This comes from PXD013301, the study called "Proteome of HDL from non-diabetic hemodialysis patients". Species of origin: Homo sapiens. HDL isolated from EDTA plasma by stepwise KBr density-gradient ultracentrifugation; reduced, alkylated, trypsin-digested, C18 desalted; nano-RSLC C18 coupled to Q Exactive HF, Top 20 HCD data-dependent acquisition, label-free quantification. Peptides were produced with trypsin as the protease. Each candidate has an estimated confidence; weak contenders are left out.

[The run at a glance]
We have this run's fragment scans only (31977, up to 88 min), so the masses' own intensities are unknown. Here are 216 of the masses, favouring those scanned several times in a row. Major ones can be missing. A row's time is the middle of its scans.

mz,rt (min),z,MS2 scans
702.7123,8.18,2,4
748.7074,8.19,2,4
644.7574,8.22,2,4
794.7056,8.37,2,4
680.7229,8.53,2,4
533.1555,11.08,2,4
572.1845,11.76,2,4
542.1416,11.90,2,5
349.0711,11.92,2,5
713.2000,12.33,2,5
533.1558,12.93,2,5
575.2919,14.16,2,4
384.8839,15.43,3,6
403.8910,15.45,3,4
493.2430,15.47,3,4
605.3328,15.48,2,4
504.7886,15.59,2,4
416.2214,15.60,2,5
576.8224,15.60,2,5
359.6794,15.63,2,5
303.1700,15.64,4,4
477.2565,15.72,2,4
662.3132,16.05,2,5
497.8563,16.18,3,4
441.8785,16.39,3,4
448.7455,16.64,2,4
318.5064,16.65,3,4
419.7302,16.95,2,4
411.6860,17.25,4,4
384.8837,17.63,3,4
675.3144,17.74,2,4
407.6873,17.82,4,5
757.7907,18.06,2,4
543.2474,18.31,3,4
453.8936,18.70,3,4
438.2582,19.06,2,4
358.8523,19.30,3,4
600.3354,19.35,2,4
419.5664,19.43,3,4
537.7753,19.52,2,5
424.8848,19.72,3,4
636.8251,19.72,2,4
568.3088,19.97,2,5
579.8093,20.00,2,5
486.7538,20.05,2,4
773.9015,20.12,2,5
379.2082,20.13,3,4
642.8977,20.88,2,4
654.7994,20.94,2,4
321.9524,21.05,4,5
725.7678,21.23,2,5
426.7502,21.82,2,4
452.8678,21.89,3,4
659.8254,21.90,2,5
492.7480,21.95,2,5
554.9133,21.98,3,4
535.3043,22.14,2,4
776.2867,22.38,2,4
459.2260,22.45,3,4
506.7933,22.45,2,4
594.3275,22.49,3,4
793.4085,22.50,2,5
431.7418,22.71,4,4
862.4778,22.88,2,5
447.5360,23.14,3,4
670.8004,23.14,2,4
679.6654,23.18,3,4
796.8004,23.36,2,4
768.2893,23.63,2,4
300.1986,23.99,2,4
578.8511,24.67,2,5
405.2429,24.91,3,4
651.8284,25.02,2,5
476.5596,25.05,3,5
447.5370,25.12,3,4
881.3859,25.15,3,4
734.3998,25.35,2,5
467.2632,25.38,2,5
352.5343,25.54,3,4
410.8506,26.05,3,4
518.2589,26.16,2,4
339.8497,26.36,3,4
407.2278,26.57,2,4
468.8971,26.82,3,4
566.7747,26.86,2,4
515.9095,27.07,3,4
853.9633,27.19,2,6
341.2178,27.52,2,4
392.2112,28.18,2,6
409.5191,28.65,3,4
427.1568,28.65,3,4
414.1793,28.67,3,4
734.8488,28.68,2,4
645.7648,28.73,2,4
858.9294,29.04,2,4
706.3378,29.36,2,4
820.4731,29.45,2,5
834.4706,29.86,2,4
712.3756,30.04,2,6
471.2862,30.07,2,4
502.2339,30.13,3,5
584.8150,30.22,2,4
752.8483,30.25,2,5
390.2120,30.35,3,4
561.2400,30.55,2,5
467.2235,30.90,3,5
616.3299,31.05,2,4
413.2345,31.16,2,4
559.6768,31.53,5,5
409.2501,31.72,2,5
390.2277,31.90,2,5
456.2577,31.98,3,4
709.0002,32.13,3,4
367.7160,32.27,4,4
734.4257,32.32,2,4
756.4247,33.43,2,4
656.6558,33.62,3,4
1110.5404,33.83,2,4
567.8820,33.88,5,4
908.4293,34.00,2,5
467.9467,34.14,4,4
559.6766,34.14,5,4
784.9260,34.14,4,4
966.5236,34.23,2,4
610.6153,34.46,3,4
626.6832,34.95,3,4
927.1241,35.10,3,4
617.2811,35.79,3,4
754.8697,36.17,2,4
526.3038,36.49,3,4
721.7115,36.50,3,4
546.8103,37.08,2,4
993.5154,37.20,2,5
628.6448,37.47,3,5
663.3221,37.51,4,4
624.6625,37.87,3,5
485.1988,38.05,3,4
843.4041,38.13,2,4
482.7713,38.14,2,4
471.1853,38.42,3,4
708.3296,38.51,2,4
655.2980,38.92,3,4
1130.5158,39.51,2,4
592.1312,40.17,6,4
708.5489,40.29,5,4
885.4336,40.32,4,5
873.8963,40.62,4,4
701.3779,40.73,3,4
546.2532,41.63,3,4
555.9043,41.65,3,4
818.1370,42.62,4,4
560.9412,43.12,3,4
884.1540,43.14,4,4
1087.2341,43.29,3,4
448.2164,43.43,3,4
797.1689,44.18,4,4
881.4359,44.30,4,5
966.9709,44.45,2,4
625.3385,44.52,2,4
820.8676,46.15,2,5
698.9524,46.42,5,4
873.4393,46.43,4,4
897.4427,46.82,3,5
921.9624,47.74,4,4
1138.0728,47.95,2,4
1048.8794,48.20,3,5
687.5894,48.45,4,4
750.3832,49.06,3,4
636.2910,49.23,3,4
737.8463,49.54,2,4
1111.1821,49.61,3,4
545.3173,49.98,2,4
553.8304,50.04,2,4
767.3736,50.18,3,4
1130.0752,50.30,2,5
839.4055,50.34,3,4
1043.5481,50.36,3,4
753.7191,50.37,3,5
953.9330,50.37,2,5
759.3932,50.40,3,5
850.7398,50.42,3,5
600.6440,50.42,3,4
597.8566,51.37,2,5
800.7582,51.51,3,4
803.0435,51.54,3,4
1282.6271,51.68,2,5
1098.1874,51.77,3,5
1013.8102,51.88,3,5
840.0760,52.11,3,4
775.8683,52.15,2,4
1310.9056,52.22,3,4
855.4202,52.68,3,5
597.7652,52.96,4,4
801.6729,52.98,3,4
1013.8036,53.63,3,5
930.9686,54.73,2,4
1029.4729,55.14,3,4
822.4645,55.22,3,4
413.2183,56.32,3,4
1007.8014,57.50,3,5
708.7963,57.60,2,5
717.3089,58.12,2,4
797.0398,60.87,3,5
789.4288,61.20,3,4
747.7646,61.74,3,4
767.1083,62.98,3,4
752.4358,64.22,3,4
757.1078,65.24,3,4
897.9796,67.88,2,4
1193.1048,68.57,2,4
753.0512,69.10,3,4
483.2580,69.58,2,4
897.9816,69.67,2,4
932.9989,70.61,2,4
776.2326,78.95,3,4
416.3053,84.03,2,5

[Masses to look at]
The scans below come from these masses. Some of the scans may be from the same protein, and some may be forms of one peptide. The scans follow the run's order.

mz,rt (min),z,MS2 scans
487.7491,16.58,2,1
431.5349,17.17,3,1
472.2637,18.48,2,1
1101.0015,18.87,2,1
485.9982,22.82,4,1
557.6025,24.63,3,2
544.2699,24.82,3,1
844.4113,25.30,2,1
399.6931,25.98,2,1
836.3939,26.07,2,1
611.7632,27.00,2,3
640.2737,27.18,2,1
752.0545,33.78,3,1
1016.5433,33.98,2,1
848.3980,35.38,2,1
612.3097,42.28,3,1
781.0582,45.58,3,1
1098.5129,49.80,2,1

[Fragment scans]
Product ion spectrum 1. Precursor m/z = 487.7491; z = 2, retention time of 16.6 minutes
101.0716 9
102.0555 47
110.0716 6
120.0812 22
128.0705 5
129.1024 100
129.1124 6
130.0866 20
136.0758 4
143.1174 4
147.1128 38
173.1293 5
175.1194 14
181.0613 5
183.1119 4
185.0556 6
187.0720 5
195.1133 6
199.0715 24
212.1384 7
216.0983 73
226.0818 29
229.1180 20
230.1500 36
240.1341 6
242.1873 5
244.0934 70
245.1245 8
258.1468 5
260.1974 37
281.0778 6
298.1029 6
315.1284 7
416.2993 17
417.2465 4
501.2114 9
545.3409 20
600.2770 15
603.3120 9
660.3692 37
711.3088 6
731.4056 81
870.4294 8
Assignment: NEADELRK
Confidence in the match: confident, 99%
Source protein: Apolipoprotein L1 (APOL1, O14791)
What each peak is:
147.11  y1
416.30  y3
545.34  y4
660.37  y5
731.41  y6
244.09  b2
315.13  b3
129.10  y1-H2O
130.09  y1-NH3
226.08  b2-H2O
298.10  b3-NH3
216.10  a2
187.07  AD internal
102.06  immonium E
129.11  immonium R

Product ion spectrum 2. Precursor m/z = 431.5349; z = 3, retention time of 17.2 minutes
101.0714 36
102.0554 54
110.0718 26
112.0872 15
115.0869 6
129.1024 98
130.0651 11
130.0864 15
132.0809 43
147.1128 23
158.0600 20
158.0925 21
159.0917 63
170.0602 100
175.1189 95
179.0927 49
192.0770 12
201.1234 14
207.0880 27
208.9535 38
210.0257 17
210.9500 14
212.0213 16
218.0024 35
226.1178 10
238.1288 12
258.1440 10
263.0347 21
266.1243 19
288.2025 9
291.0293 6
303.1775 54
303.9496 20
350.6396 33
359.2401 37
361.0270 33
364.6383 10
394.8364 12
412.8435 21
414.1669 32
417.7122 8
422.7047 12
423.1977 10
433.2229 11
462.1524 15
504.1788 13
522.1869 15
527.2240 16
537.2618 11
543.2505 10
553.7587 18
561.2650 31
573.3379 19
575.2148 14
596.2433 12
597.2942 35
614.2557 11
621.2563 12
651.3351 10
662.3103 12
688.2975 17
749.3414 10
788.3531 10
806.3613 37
Assignment: WGDKGSTEEGAR
Confidence in the match: confident, 99%
Source protein: Anthrax toxin receptor 2 (ANTXR2, P58335)
What each peak is:
175.12  y1
303.18  y3
561.27  y5
662.31  y6
749.34  y7
806.36  y8
553.76  y11++
158.09  y1-NH3
543.25  y5-H2O
788.35  y8-H2O
527.22  b5-NH3
614.26  b6-NH3
102.06  immonium E
112.09  immonium R-NH3
159.09  immonium W

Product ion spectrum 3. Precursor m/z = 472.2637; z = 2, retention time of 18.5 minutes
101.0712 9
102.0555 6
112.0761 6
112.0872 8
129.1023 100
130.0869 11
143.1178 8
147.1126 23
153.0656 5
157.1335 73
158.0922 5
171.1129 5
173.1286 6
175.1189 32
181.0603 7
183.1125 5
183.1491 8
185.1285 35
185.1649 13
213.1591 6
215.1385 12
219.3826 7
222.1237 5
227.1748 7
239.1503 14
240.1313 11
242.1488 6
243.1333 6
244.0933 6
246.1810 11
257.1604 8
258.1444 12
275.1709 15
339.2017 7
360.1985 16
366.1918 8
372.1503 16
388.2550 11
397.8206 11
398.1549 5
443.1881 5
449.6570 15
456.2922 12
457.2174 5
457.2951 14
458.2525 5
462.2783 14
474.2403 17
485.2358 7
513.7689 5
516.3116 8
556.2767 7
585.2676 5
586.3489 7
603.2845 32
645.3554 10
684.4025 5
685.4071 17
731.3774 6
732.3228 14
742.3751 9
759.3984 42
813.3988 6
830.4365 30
Assignment: LANEQIQK
Confidence in the match: confident, 99%
Source protein: Anthrax toxin receptor 2 (ANTXR2, P58335)
What each peak is:
147.11  y1
275.17  y2
388.26  y3
516.31  y4
645.36  y5
759.40  y6
830.44  y7
185.13  b2
556.28  b5
129.10  y1-H2O
130.09  y1-NH3
257.16  y2-H2O
258.14  y2-NH3
742.38  y6-NH3
157.13  a2
372.15  NEQ internal
443.19  ANEQ internal
485.24  NEQI internal
101.07  immonium Q
102.06  immonium E

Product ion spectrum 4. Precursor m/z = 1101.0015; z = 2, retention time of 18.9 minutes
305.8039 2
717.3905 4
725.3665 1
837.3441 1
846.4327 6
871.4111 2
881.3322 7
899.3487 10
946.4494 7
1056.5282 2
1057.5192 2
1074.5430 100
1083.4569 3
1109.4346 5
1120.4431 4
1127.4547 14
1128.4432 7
Assignment: no reliable match

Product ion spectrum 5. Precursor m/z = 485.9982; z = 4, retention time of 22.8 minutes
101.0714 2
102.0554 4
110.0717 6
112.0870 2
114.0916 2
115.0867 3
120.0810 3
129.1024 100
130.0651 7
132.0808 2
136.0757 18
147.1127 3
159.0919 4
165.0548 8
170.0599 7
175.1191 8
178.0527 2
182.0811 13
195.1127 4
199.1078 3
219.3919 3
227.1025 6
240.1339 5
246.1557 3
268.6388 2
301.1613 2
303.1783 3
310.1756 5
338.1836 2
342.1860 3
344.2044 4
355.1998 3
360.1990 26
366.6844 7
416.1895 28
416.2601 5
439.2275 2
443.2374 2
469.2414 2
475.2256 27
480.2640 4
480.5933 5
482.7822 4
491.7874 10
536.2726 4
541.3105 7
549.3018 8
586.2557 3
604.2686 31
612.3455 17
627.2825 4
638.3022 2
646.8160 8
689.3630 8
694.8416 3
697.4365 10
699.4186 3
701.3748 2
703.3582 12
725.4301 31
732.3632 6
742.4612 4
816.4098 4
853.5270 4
Assignment: SGRDPNHFRPAGLPEKY
Confidence in the match: confident, 99%
Source protein: Serum amyloid A-2 protein (SAA2, P0DJI9)
What each peak is:
182.08  y1
310.18  y2
536.27  y4
268.64  y4++
301.16  b3
416.19  b4
627.28  b6
646.82  b12++
703.36  b13++
469.24  b13+++
816.41  b15++
638.30  b12-NH3++
694.84  b13-NH3++
355.20  PEK internal
102.06  immonium E
110.07  immonium H
112.09  immonium R-NH3
120.08  immonium F
136.08  immonium Y

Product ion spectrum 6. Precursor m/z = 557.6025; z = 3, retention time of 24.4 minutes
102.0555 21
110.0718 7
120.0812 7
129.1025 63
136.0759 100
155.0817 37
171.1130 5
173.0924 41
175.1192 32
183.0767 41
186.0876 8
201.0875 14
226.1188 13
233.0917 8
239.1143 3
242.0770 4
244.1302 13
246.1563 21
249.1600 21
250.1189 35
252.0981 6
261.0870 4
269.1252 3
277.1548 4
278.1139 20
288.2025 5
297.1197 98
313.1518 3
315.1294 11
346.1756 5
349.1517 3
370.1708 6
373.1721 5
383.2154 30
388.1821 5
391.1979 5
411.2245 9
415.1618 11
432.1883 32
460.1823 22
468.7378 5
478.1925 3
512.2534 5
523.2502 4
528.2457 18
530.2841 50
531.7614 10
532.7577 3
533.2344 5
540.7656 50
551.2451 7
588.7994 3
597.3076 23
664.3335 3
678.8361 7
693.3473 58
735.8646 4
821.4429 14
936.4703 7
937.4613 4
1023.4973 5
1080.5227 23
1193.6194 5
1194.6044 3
Assignment: EANYIGSDKYFHAR
Confidence in the match: confident, 99%
Source protein: Serum amyloid A-2 protein (SAA2, P0DJI9) (or a close relative)
What each peak is:
175.12  y1
246.16  y2
383.22  y3
530.28  y4
693.35  y5
821.44  y6
411.22  y6++
936.47  y7
468.74  y7++
1023.50  y8
512.25  y8++
1080.52  y9
540.77  y9++
597.31  y10++
678.84  y11++
735.86  y12++
201.09  b2
315.13  b3
478.19  b4
531.76  y9-H2O++
588.80  y10-NH3++
183.08  b2-H2O
297.12  b3-H2O
460.18  b4-H2O
102.06  a1
173.09  a2
171.11  IG internal
186.09  AN internal
244.13  DK internal
249.16  YI-CO internal
250.12  NY-CO internal
277.15  YI internal
278.11  NY internal
349.15  ANY internal
373.17  IGSD internal
388.18  GSDK internal
391.20  NYI internal
110.07  immonium H
120.08  immonium F
136.08  immonium Y

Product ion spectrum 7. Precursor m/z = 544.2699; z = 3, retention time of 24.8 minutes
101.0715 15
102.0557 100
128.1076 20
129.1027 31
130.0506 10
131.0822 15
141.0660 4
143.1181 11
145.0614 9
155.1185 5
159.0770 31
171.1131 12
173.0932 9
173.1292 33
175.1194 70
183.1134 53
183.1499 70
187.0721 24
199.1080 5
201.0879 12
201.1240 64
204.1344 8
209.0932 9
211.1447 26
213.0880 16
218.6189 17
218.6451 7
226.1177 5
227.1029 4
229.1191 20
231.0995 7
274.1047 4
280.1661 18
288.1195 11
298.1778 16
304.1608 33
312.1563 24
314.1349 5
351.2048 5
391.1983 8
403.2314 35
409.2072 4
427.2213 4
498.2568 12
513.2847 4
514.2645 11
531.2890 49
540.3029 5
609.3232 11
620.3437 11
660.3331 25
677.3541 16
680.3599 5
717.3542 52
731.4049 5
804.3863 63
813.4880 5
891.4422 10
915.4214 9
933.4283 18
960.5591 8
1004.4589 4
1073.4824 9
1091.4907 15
Assignment: VTEPISAESGEQVER
Confidence in the match: confident, 99%
Source protein: Apolipoprotein L1 (APOL1, O14791)
What each peak is:
175.12  y1
304.16  y2
403.23  y3
531.29  y4
660.33  y5
717.35  y6
804.39  y7
933.43  y8
1004.46  y9
1091.49  y10
201.12  b2
427.22  b4
540.30  b5
514.26  y4-NH3
915.42  y8-H2O
1073.48  y10-H2O
183.11  b2-H2O
312.16  b3-H2O
409.21  b4-H2O
609.32  b6-H2O
680.36  b7-H2O
173.13  a2
131.08  SA-CO internal
141.07  SA-H2O internal
145.06  SG internal
159.08  SA internal
173.09  AE-CO internal
183.15  PI-CO internal
187.07  GE internal
199.11  EP-CO internal
201.09  AE internal
209.09  EP-H2O internal
211.14  PI internal
213.09  TE-H2O internal
227.10  EP internal
229.12  VE internal
231.10  TE internal
274.10  ESG internal
280.17  PIS-H2O internal
288.12  SAE internal
298.18  PIS internal
498.26  PISAE internal
101.07  immonium Q
102.06  immonium E

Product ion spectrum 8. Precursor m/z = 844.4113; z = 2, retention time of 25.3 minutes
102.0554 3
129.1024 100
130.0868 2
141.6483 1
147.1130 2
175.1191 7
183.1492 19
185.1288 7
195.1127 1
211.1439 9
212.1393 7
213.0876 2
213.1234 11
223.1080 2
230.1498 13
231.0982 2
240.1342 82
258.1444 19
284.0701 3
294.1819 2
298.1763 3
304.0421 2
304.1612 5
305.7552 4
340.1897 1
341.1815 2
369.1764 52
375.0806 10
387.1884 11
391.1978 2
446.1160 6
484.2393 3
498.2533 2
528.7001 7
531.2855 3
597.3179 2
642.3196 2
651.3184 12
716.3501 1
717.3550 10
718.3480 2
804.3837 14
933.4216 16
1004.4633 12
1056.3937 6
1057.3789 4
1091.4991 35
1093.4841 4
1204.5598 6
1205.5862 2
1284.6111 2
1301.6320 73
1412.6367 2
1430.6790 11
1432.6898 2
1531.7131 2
Compared with scan 7, this peptide measures about 57.02 Da heavier. Recurring here: scan 7's y1, y2, y4, y6, y7, y8, y9 and y10. Moved by the same mass: scan 7's b2 to 258.14, b4 to 484.24, b5 to 597.32.
Assignment: [+57.0215]-VTEPISAESGEQVER
Confidence in the match: fairly confident, 85%
Source protein: Apolipoprotein L1 (APOL1, O14791)
What each peak is:
175.12  y1
304.16  y2
531.29  y4
717.36  y6
804.38  y7
933.42  y8
1004.46  y9
1091.50  y10
1204.56  y11
1301.63  y12
651.32  y12++
1430.68  y13
1531.71  y14
258.14  b2
387.19  b3
484.24  b4
597.32  b5
642.32  y5-H2O
1284.61  y12-NH3
240.13  b2-H2O
369.18  b3-H2O
129.10  a1
230.15  a2
183.15  PI-CO internal
211.14  PI internal
213.09  TE-H2O internal
231.10  TE internal
298.18  PIS internal
498.25  PISAE internal
102.06  immonium E

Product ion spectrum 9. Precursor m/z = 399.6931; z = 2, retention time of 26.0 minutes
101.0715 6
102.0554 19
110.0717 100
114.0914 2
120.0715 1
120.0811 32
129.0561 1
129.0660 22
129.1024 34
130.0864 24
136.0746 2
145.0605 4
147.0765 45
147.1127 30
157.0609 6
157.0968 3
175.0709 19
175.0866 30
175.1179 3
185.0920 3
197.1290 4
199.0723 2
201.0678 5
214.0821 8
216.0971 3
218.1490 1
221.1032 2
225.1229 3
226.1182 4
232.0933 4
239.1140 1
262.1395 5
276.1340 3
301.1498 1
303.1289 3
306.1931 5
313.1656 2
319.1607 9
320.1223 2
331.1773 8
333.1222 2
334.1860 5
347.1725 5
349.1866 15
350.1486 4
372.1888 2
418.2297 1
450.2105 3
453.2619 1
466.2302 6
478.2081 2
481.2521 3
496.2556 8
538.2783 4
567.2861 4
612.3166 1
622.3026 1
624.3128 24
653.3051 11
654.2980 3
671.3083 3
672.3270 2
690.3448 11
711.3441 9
Assignment: SSGAFW[+15.9949]K
Confidence in the match: fairly confident, 90%
Source protein: Zinc-alpha-2-glycoprotein (AZGP1, P25311)
What each peak is:
147.11  y1
349.19  y2
496.26  y3
567.29  y4
624.31  y5
711.34  y6
175.07  b2
232.09  b3
303.13  b4
129.10  y1-H2O
130.09  y1-NH3
331.18  y2-H2O
347.17  y6-H2O++
157.06  b2-H2O
214.08  b3-H2O
147.08  a2
101.07  GA-CO internal
129.07  GA internal
145.06  SG internal
216.10  SGA internal
276.13  GAF internal
350.15  FW[+15.9949] internal
478.21  GAFW[+15.9949] internal
120.08  immonium F

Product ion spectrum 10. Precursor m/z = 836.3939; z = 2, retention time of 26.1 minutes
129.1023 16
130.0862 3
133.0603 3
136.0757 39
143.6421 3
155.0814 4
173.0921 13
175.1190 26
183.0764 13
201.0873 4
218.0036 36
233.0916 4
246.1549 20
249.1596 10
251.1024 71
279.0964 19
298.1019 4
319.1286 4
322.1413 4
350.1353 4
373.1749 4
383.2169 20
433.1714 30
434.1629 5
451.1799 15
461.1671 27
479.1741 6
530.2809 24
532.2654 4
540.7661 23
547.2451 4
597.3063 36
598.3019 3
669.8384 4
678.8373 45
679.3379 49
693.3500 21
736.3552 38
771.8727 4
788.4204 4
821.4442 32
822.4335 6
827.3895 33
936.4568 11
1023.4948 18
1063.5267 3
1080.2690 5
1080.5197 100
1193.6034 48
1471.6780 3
Against scan 6, this peptide measures about 0.99 Da heavier. Recurring here: scan 6's y5, y6, y7, y8, y9, y9++, y10++ and y11++. Moved by the same mass, divided by the ion's charge: that scan's b4 to 479.17, y12++ to 736.36.
Assignment: EAN[+0.9840]YIGSDKYFHAR
Confidence in the match: confident, 99%
Source protein: Serum amyloid A-2 protein (SAA2, P0DJI9) (or a close relative)
What each peak is:
175.12  y1
246.15  y2
383.22  y3
530.28  y4
693.35  y5
821.44  y6
936.46  y7
1023.49  y8
1080.52  y9
540.77  y9++
1193.60  y10
597.31  y10++
678.84  y11++
1471.68  y12
736.36  y12++
771.87  y13++
201.09  b2
479.17  b4
669.84  y11-H2O++
183.08  b2-H2O
298.10  b3-H2O
461.17  b4-H2O
173.09  a2
451.18  a4
827.39  precursor-H2O++
251.10  N[+0.9840]Y-CO internal
279.10  N[+0.9840]Y internal
350.14  AN[+0.9840]Y internal
136.08  immonium Y
679.34  y11++ isotope

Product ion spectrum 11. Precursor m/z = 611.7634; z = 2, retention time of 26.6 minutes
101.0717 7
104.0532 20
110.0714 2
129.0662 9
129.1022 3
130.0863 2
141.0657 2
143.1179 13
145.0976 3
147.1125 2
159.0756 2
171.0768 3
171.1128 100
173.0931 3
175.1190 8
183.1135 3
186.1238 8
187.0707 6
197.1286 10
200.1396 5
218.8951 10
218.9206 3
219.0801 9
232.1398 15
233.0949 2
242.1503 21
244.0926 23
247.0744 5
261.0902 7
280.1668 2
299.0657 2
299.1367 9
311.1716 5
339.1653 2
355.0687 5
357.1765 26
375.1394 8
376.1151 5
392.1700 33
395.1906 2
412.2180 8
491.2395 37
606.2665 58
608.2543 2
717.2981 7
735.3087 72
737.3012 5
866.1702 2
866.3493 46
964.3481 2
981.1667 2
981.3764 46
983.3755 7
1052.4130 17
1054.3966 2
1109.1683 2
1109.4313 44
Assignment: LGADMEDVC[+57.0215]GR
Confidence in the match: confident, 99%
Source protein: Apolipoprotein E (APOE, P02649)
What each peak is:
175.12  y1
232.14  y2
392.17  y3
491.24  y4
606.27  y5
735.31  y6
866.35  y7
981.38  y8
1052.41  y9
1109.43  y10
171.11  b2
242.15  b3
357.18  b4
717.30  y6-H2O
964.35  y8-NH3
339.17  b4-H2O
143.12  a2
101.07  GA-CO internal
129.07  GA internal
159.08  AD-CO internal
187.07  AD internal
219.08  DM-CO internal
233.09  ME-CO internal
244.09  GAD internal
247.07  DM internal
261.09  ME internal
376.12  DME internal
104.05  immonium M

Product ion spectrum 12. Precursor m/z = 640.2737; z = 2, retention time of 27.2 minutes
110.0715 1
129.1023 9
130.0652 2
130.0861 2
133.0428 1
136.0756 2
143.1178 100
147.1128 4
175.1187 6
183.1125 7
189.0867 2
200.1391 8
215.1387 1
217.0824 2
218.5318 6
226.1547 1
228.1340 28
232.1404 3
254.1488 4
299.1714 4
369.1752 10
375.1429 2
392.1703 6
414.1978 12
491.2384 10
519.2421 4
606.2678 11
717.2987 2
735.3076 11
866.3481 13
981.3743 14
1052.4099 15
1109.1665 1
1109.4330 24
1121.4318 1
Relative to scan 11, this peptide measures about 57.02 Da heavier. Recurring here: scan 11's y3, y4, y5, y6, y7, y8, y9 and y10. Moved by the same mass: that scan's b2 to 228.13, b3 to 299.17, b4 to 414.20.
Assignment: [+57.0215]-LGADMEDVC[+57.0215]GR
Confidence in the match: fairly confident, 85%
Source protein: Apolipoprotein E (APOE, P02649)
What each peak is:
175.12  y1
232.14  y2
392.17  y3
491.24  y4
606.27  y5
735.31  y6
866.35  y7
981.37  y8
1052.41  y9
1109.43  y10
228.13  b2
299.17  b3
414.20  b4
375.14  y3-NH3
717.30  y6-H2O
143.12  a1
200.14  a2
133.04  immonium C(cam)

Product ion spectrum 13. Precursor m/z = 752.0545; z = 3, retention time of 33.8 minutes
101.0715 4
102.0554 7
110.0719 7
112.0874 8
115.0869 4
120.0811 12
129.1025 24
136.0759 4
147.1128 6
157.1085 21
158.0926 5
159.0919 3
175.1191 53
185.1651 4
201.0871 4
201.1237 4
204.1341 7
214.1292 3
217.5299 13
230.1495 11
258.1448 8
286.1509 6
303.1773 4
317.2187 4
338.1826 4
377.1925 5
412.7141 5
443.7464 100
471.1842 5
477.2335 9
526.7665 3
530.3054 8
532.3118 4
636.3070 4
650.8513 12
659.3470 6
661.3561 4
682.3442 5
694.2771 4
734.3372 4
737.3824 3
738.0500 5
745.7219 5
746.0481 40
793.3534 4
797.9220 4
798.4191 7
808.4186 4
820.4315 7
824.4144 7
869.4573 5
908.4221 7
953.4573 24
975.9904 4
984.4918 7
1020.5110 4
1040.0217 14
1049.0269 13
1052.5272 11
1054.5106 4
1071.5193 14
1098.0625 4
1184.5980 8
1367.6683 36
Assignment: RGPGGAWAAEVISN[+0.9840]ARENIQR selected as M+1
Confidence in the match: fairly confident, 90%
Source protein: Serum amyloid A-2 protein (SAA2, P0DJI9)
What each peak is:
175.12  y1
303.18  y2
530.31  y4
659.35  y5
443.75  y7++
650.85  y11++
1020.51  y19++
1049.03  y20++
214.13  b2
682.34  b7
377.19  b8++
824.41  b9
412.71  b9++
953.46  b10
477.23  b10++
1052.53  b11
526.77  b11++
1367.67  b14
975.99  b19++
1040.02  b20++
157.11  y1-H2O
158.09  y1-NH3
286.15  y2-NH3
798.42  y6-NH3
869.46  y7-NH3
984.49  y8-NH3
1071.52  y9-NH3
1184.60  y10-NH3
745.72  precursor-H2O+++
746.05  precursor-NH3+++
201.09  AE internal
201.12  IS internal
101.07  immonium Q
102.06  immonium E
112.09  immonium R-NH3
159.09  immonium W

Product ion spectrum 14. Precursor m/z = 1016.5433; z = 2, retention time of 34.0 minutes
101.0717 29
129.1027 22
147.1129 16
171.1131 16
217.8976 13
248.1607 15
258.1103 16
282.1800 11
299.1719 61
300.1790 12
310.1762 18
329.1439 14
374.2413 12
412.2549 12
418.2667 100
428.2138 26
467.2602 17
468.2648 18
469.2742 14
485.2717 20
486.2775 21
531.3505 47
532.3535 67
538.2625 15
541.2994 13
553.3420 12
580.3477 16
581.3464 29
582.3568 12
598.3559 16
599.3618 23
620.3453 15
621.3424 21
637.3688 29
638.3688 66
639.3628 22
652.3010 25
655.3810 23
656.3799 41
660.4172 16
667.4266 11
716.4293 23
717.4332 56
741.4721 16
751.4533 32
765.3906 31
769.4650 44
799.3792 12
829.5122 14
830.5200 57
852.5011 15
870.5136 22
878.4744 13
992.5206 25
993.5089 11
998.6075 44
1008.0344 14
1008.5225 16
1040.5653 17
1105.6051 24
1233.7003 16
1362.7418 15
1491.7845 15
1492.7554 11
Assignment: VAQELEEKLNILNNNYK
Confidence in the match: confident, 99%
Source protein: Apolipoprotein L1 (APOL1, O14791)
What each peak is:
147.11  y1
310.18  y2
538.26  y4
652.30  y5
765.39  y6
878.47  y7
992.52  y8
1105.61  y9
1233.70  y10
1362.74  y11
1491.78  y12
171.11  b2
299.17  b3
428.21  b4
541.30  b5
799.38  b7
1040.57  b9
129.10  y1-H2O
1008.03  precursor-NH3++
329.14  AQE internal
485.27  EKLN internal
101.07  immonium Q

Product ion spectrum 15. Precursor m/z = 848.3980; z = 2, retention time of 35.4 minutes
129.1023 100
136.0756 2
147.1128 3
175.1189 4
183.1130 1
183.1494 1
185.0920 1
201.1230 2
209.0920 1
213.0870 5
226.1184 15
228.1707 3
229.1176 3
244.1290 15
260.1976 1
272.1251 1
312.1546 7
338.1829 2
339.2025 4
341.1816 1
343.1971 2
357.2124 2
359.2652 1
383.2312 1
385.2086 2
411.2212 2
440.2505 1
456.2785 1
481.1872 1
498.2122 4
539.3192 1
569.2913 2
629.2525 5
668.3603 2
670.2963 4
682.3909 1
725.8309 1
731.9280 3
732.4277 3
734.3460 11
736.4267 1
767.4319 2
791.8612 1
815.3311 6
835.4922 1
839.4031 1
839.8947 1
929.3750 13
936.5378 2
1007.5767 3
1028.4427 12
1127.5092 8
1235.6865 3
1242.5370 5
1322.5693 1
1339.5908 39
Assignment: LDKPDVVNWMC[+57.0215]YR
Confidence in the match: fairly confident, 90%
Source protein: Phosphatidylcholine-sterol acyltransferase (LCAT, P04180)
What each peak is:
175.12  y1
338.18  y2
498.21  y3
629.25  y4
815.33  y5
929.38  y6
1028.44  y7
1127.51  y8
1242.54  y9
1339.59  y10
670.30  y10++
734.35  y11++
791.86  y12++
229.12  b2
357.21  b3
569.29  b5
668.36  b6
767.43  b7
481.19  y3-NH3
1322.57  y10-NH3
725.83  y11-NH3++
339.20  b3-H2O
201.12  a2
839.40  precursor-H2O++
839.89  precursor-NH3++
185.09  PD-CO internal
213.09  PD internal
244.13  DK internal
312.15  PDV internal
341.18  DKP internal
411.22  PDVV internal
440.25  KPDV internal
136.08  immonium Y

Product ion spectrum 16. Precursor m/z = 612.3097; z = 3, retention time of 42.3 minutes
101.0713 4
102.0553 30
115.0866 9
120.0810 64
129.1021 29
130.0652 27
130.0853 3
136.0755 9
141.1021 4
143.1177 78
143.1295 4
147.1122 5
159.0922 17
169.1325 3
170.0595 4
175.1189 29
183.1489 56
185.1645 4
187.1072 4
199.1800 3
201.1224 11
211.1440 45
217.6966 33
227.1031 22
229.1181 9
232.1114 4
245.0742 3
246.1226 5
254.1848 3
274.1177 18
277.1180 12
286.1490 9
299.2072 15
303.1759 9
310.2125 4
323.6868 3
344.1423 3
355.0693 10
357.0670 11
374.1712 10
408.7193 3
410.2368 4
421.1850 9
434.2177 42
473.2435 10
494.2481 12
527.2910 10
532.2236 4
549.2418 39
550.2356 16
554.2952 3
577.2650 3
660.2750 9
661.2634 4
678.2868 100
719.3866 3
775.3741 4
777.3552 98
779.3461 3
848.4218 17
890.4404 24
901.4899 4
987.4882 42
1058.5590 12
Assignment: LK[+57.0215]SWFEPLVEDMQR
Confidence in the match: tentative, 45%
Alternative assignments: [+57.0215]-LKSWFEPLVEDMQR (doubtful, 25%)
Positional isomers that this scan does not fully resolve.
Source protein: Apolipoprotein E (APOE, P02649), if the peptide is right
What each peak is (first sequence):
175.12  y1
303.18  y2
434.22  y3
549.24  y4
678.29  y5
777.36  y6
890.44  y7
987.49  y8
494.25  y8++
299.21  b2
719.39  b5
848.42  b6
473.24  b7++
1058.56  b8
286.15  y2-NH3
532.22  y4-NH3
660.28  y5-H2O
661.26  y5-NH3
141.10  b2-H2O++
183.15  PL-CO internal
201.12  VE-CO internal
211.14  PL internal
227.10  EP internal
229.12  VE internal
245.07  ED internal
246.12  SW-CO internal
274.12  SW internal
277.12  FE internal
310.21  PLV internal
344.14  VED internal
374.17  FEP internal
421.19  SWF internal
101.07  immonium Q
102.06  immonium E
120.08  immonium F
159.09  immonium W

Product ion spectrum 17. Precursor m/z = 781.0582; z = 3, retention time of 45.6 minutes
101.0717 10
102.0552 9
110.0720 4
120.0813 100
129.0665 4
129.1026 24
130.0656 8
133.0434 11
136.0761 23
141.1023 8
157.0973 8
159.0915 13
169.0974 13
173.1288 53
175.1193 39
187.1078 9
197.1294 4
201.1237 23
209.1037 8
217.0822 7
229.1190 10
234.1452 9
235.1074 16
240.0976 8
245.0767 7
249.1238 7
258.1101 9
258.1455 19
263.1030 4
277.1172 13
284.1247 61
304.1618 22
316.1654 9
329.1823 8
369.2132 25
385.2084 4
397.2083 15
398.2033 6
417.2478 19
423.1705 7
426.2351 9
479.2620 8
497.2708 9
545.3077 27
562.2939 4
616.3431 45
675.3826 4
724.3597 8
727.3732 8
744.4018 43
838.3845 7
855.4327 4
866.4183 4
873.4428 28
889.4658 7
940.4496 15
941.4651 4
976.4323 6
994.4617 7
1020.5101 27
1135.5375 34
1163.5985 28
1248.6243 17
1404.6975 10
Assignment: SLGASVYC[+57.0215]VGVLDFEQAQLER
Confidence in the match: confident, 99%
Source protein: Anthrax toxin receptor 2 (ANTXR2, P58335)
What each peak is:
175.12  y1
304.16  y2
417.25  y3
545.31  y4
616.34  y5
744.40  y6
873.44  y7
1020.51  y8
1135.54  y9
1248.62  y10
201.12  b2
258.15  b3
329.18  b4
838.38  b8
994.46  b10
727.37  y6-NH3
855.43  y7-H2O
398.20  b5-H2O
497.27  b6-H2O
173.13  a2
129.07  GA internal
129.10  VG-CO internal
157.10  VG internal
169.10  SV-H2O internal
187.11  SV internal
229.12  LD internal
235.11  DF-CO internal
240.10  EQ-H2O internal
249.12  FE-CO internal
258.11  EQ internal
263.10  DF internal
277.12  FE internal
385.21  GVLD internal
423.17  VYC[+57.0215] internal
101.07  immonium Q
102.06  immonium E
120.08  immonium F
133.04  immonium C(cam)
136.08  immonium Y

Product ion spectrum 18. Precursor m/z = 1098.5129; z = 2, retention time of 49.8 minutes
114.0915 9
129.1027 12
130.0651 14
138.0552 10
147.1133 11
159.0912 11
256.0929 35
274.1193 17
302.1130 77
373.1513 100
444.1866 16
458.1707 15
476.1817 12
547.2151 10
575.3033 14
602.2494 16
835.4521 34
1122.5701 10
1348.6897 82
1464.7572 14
Assignment: DWAAGTMDPESSIFIEDAIK
Confidence in the match: fairly confident, 90%
Source protein: Apolipoprotein L1 (APOL1, O14791)
What each peak is:
147.11  y1
575.30  y5
835.45  y7
1348.69  y12
302.11  b2
373.15  b3
444.19  b4
602.25  b6
129.10  y1-H2O
274.12  a2
159.09  immonium W

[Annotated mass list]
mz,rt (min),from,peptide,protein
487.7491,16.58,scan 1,NEADELRK,APOL1
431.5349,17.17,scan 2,WGDKGSTEEGAR,ANTXR2
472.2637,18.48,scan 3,LANEQIQK,ANTXR2
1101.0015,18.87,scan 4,no label,-
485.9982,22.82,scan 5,SGRDPNHFRPAGLPEKY,SAA2
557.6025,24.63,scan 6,EANYIGSDKYFHAR,SAA2 (or a close relative)
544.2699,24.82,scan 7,VTEPISAESGEQVER,APOL1
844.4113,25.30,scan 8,[+57.0215]-VTEPISAESGEQVER,APOL1
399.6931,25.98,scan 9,SSGAFW[+15.9949]K,AZGP1
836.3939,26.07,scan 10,EAN[+0.9840]YIGSDKYFHAR,SAA2 (or a close relative)
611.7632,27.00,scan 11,LGADMEDVC[+57.0215]GR,APOE
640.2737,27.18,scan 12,[+57.0215]-LGADMEDVC[+57.0215]GR,APOE
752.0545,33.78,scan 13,RGPGGAWAAEVISN[+0.9840]ARENIQR selected as M+1,SAA2
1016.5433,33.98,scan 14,VAQELEEKLNILNNNYK,APOL1
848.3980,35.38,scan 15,LDKPDVVNWMC[+57.0215]YR,LCAT
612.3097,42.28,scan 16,LK[+57.0215]SWFEPLVEDMQR (only a guess),"APOE, if the peptide is right"
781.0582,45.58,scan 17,SLGASVYC[+57.0215]VGVLDFEQAQLER,ANTXR2
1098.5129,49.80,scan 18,DWAAGTMDPESSIFIEDAIK,APOL1

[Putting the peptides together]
- Scans 1, 7, 8, 14 and 18: 4 peptides of Apolipoprotein L1 (APOL1, O14791). These scans cover residues 54-73, 106-113, 306-320 and 374-390 of its 398 residues.
- Scans 2, 3 and 17: 3 peptides of Anthrax toxin receptor 2 (ANTXR2, P58335). These scans cover residues 126-133, 168-188 and 396-407 of its 489 residues.
- Scans 5, 6, 10 and 13: 3 peptides of Serum amyloid A-2 protein (SAA2, P0DJI9). These scans cover residues 44-57, 65-85 and 106-122 of its 122 residues. 1 of the peptides could also come from a close relative.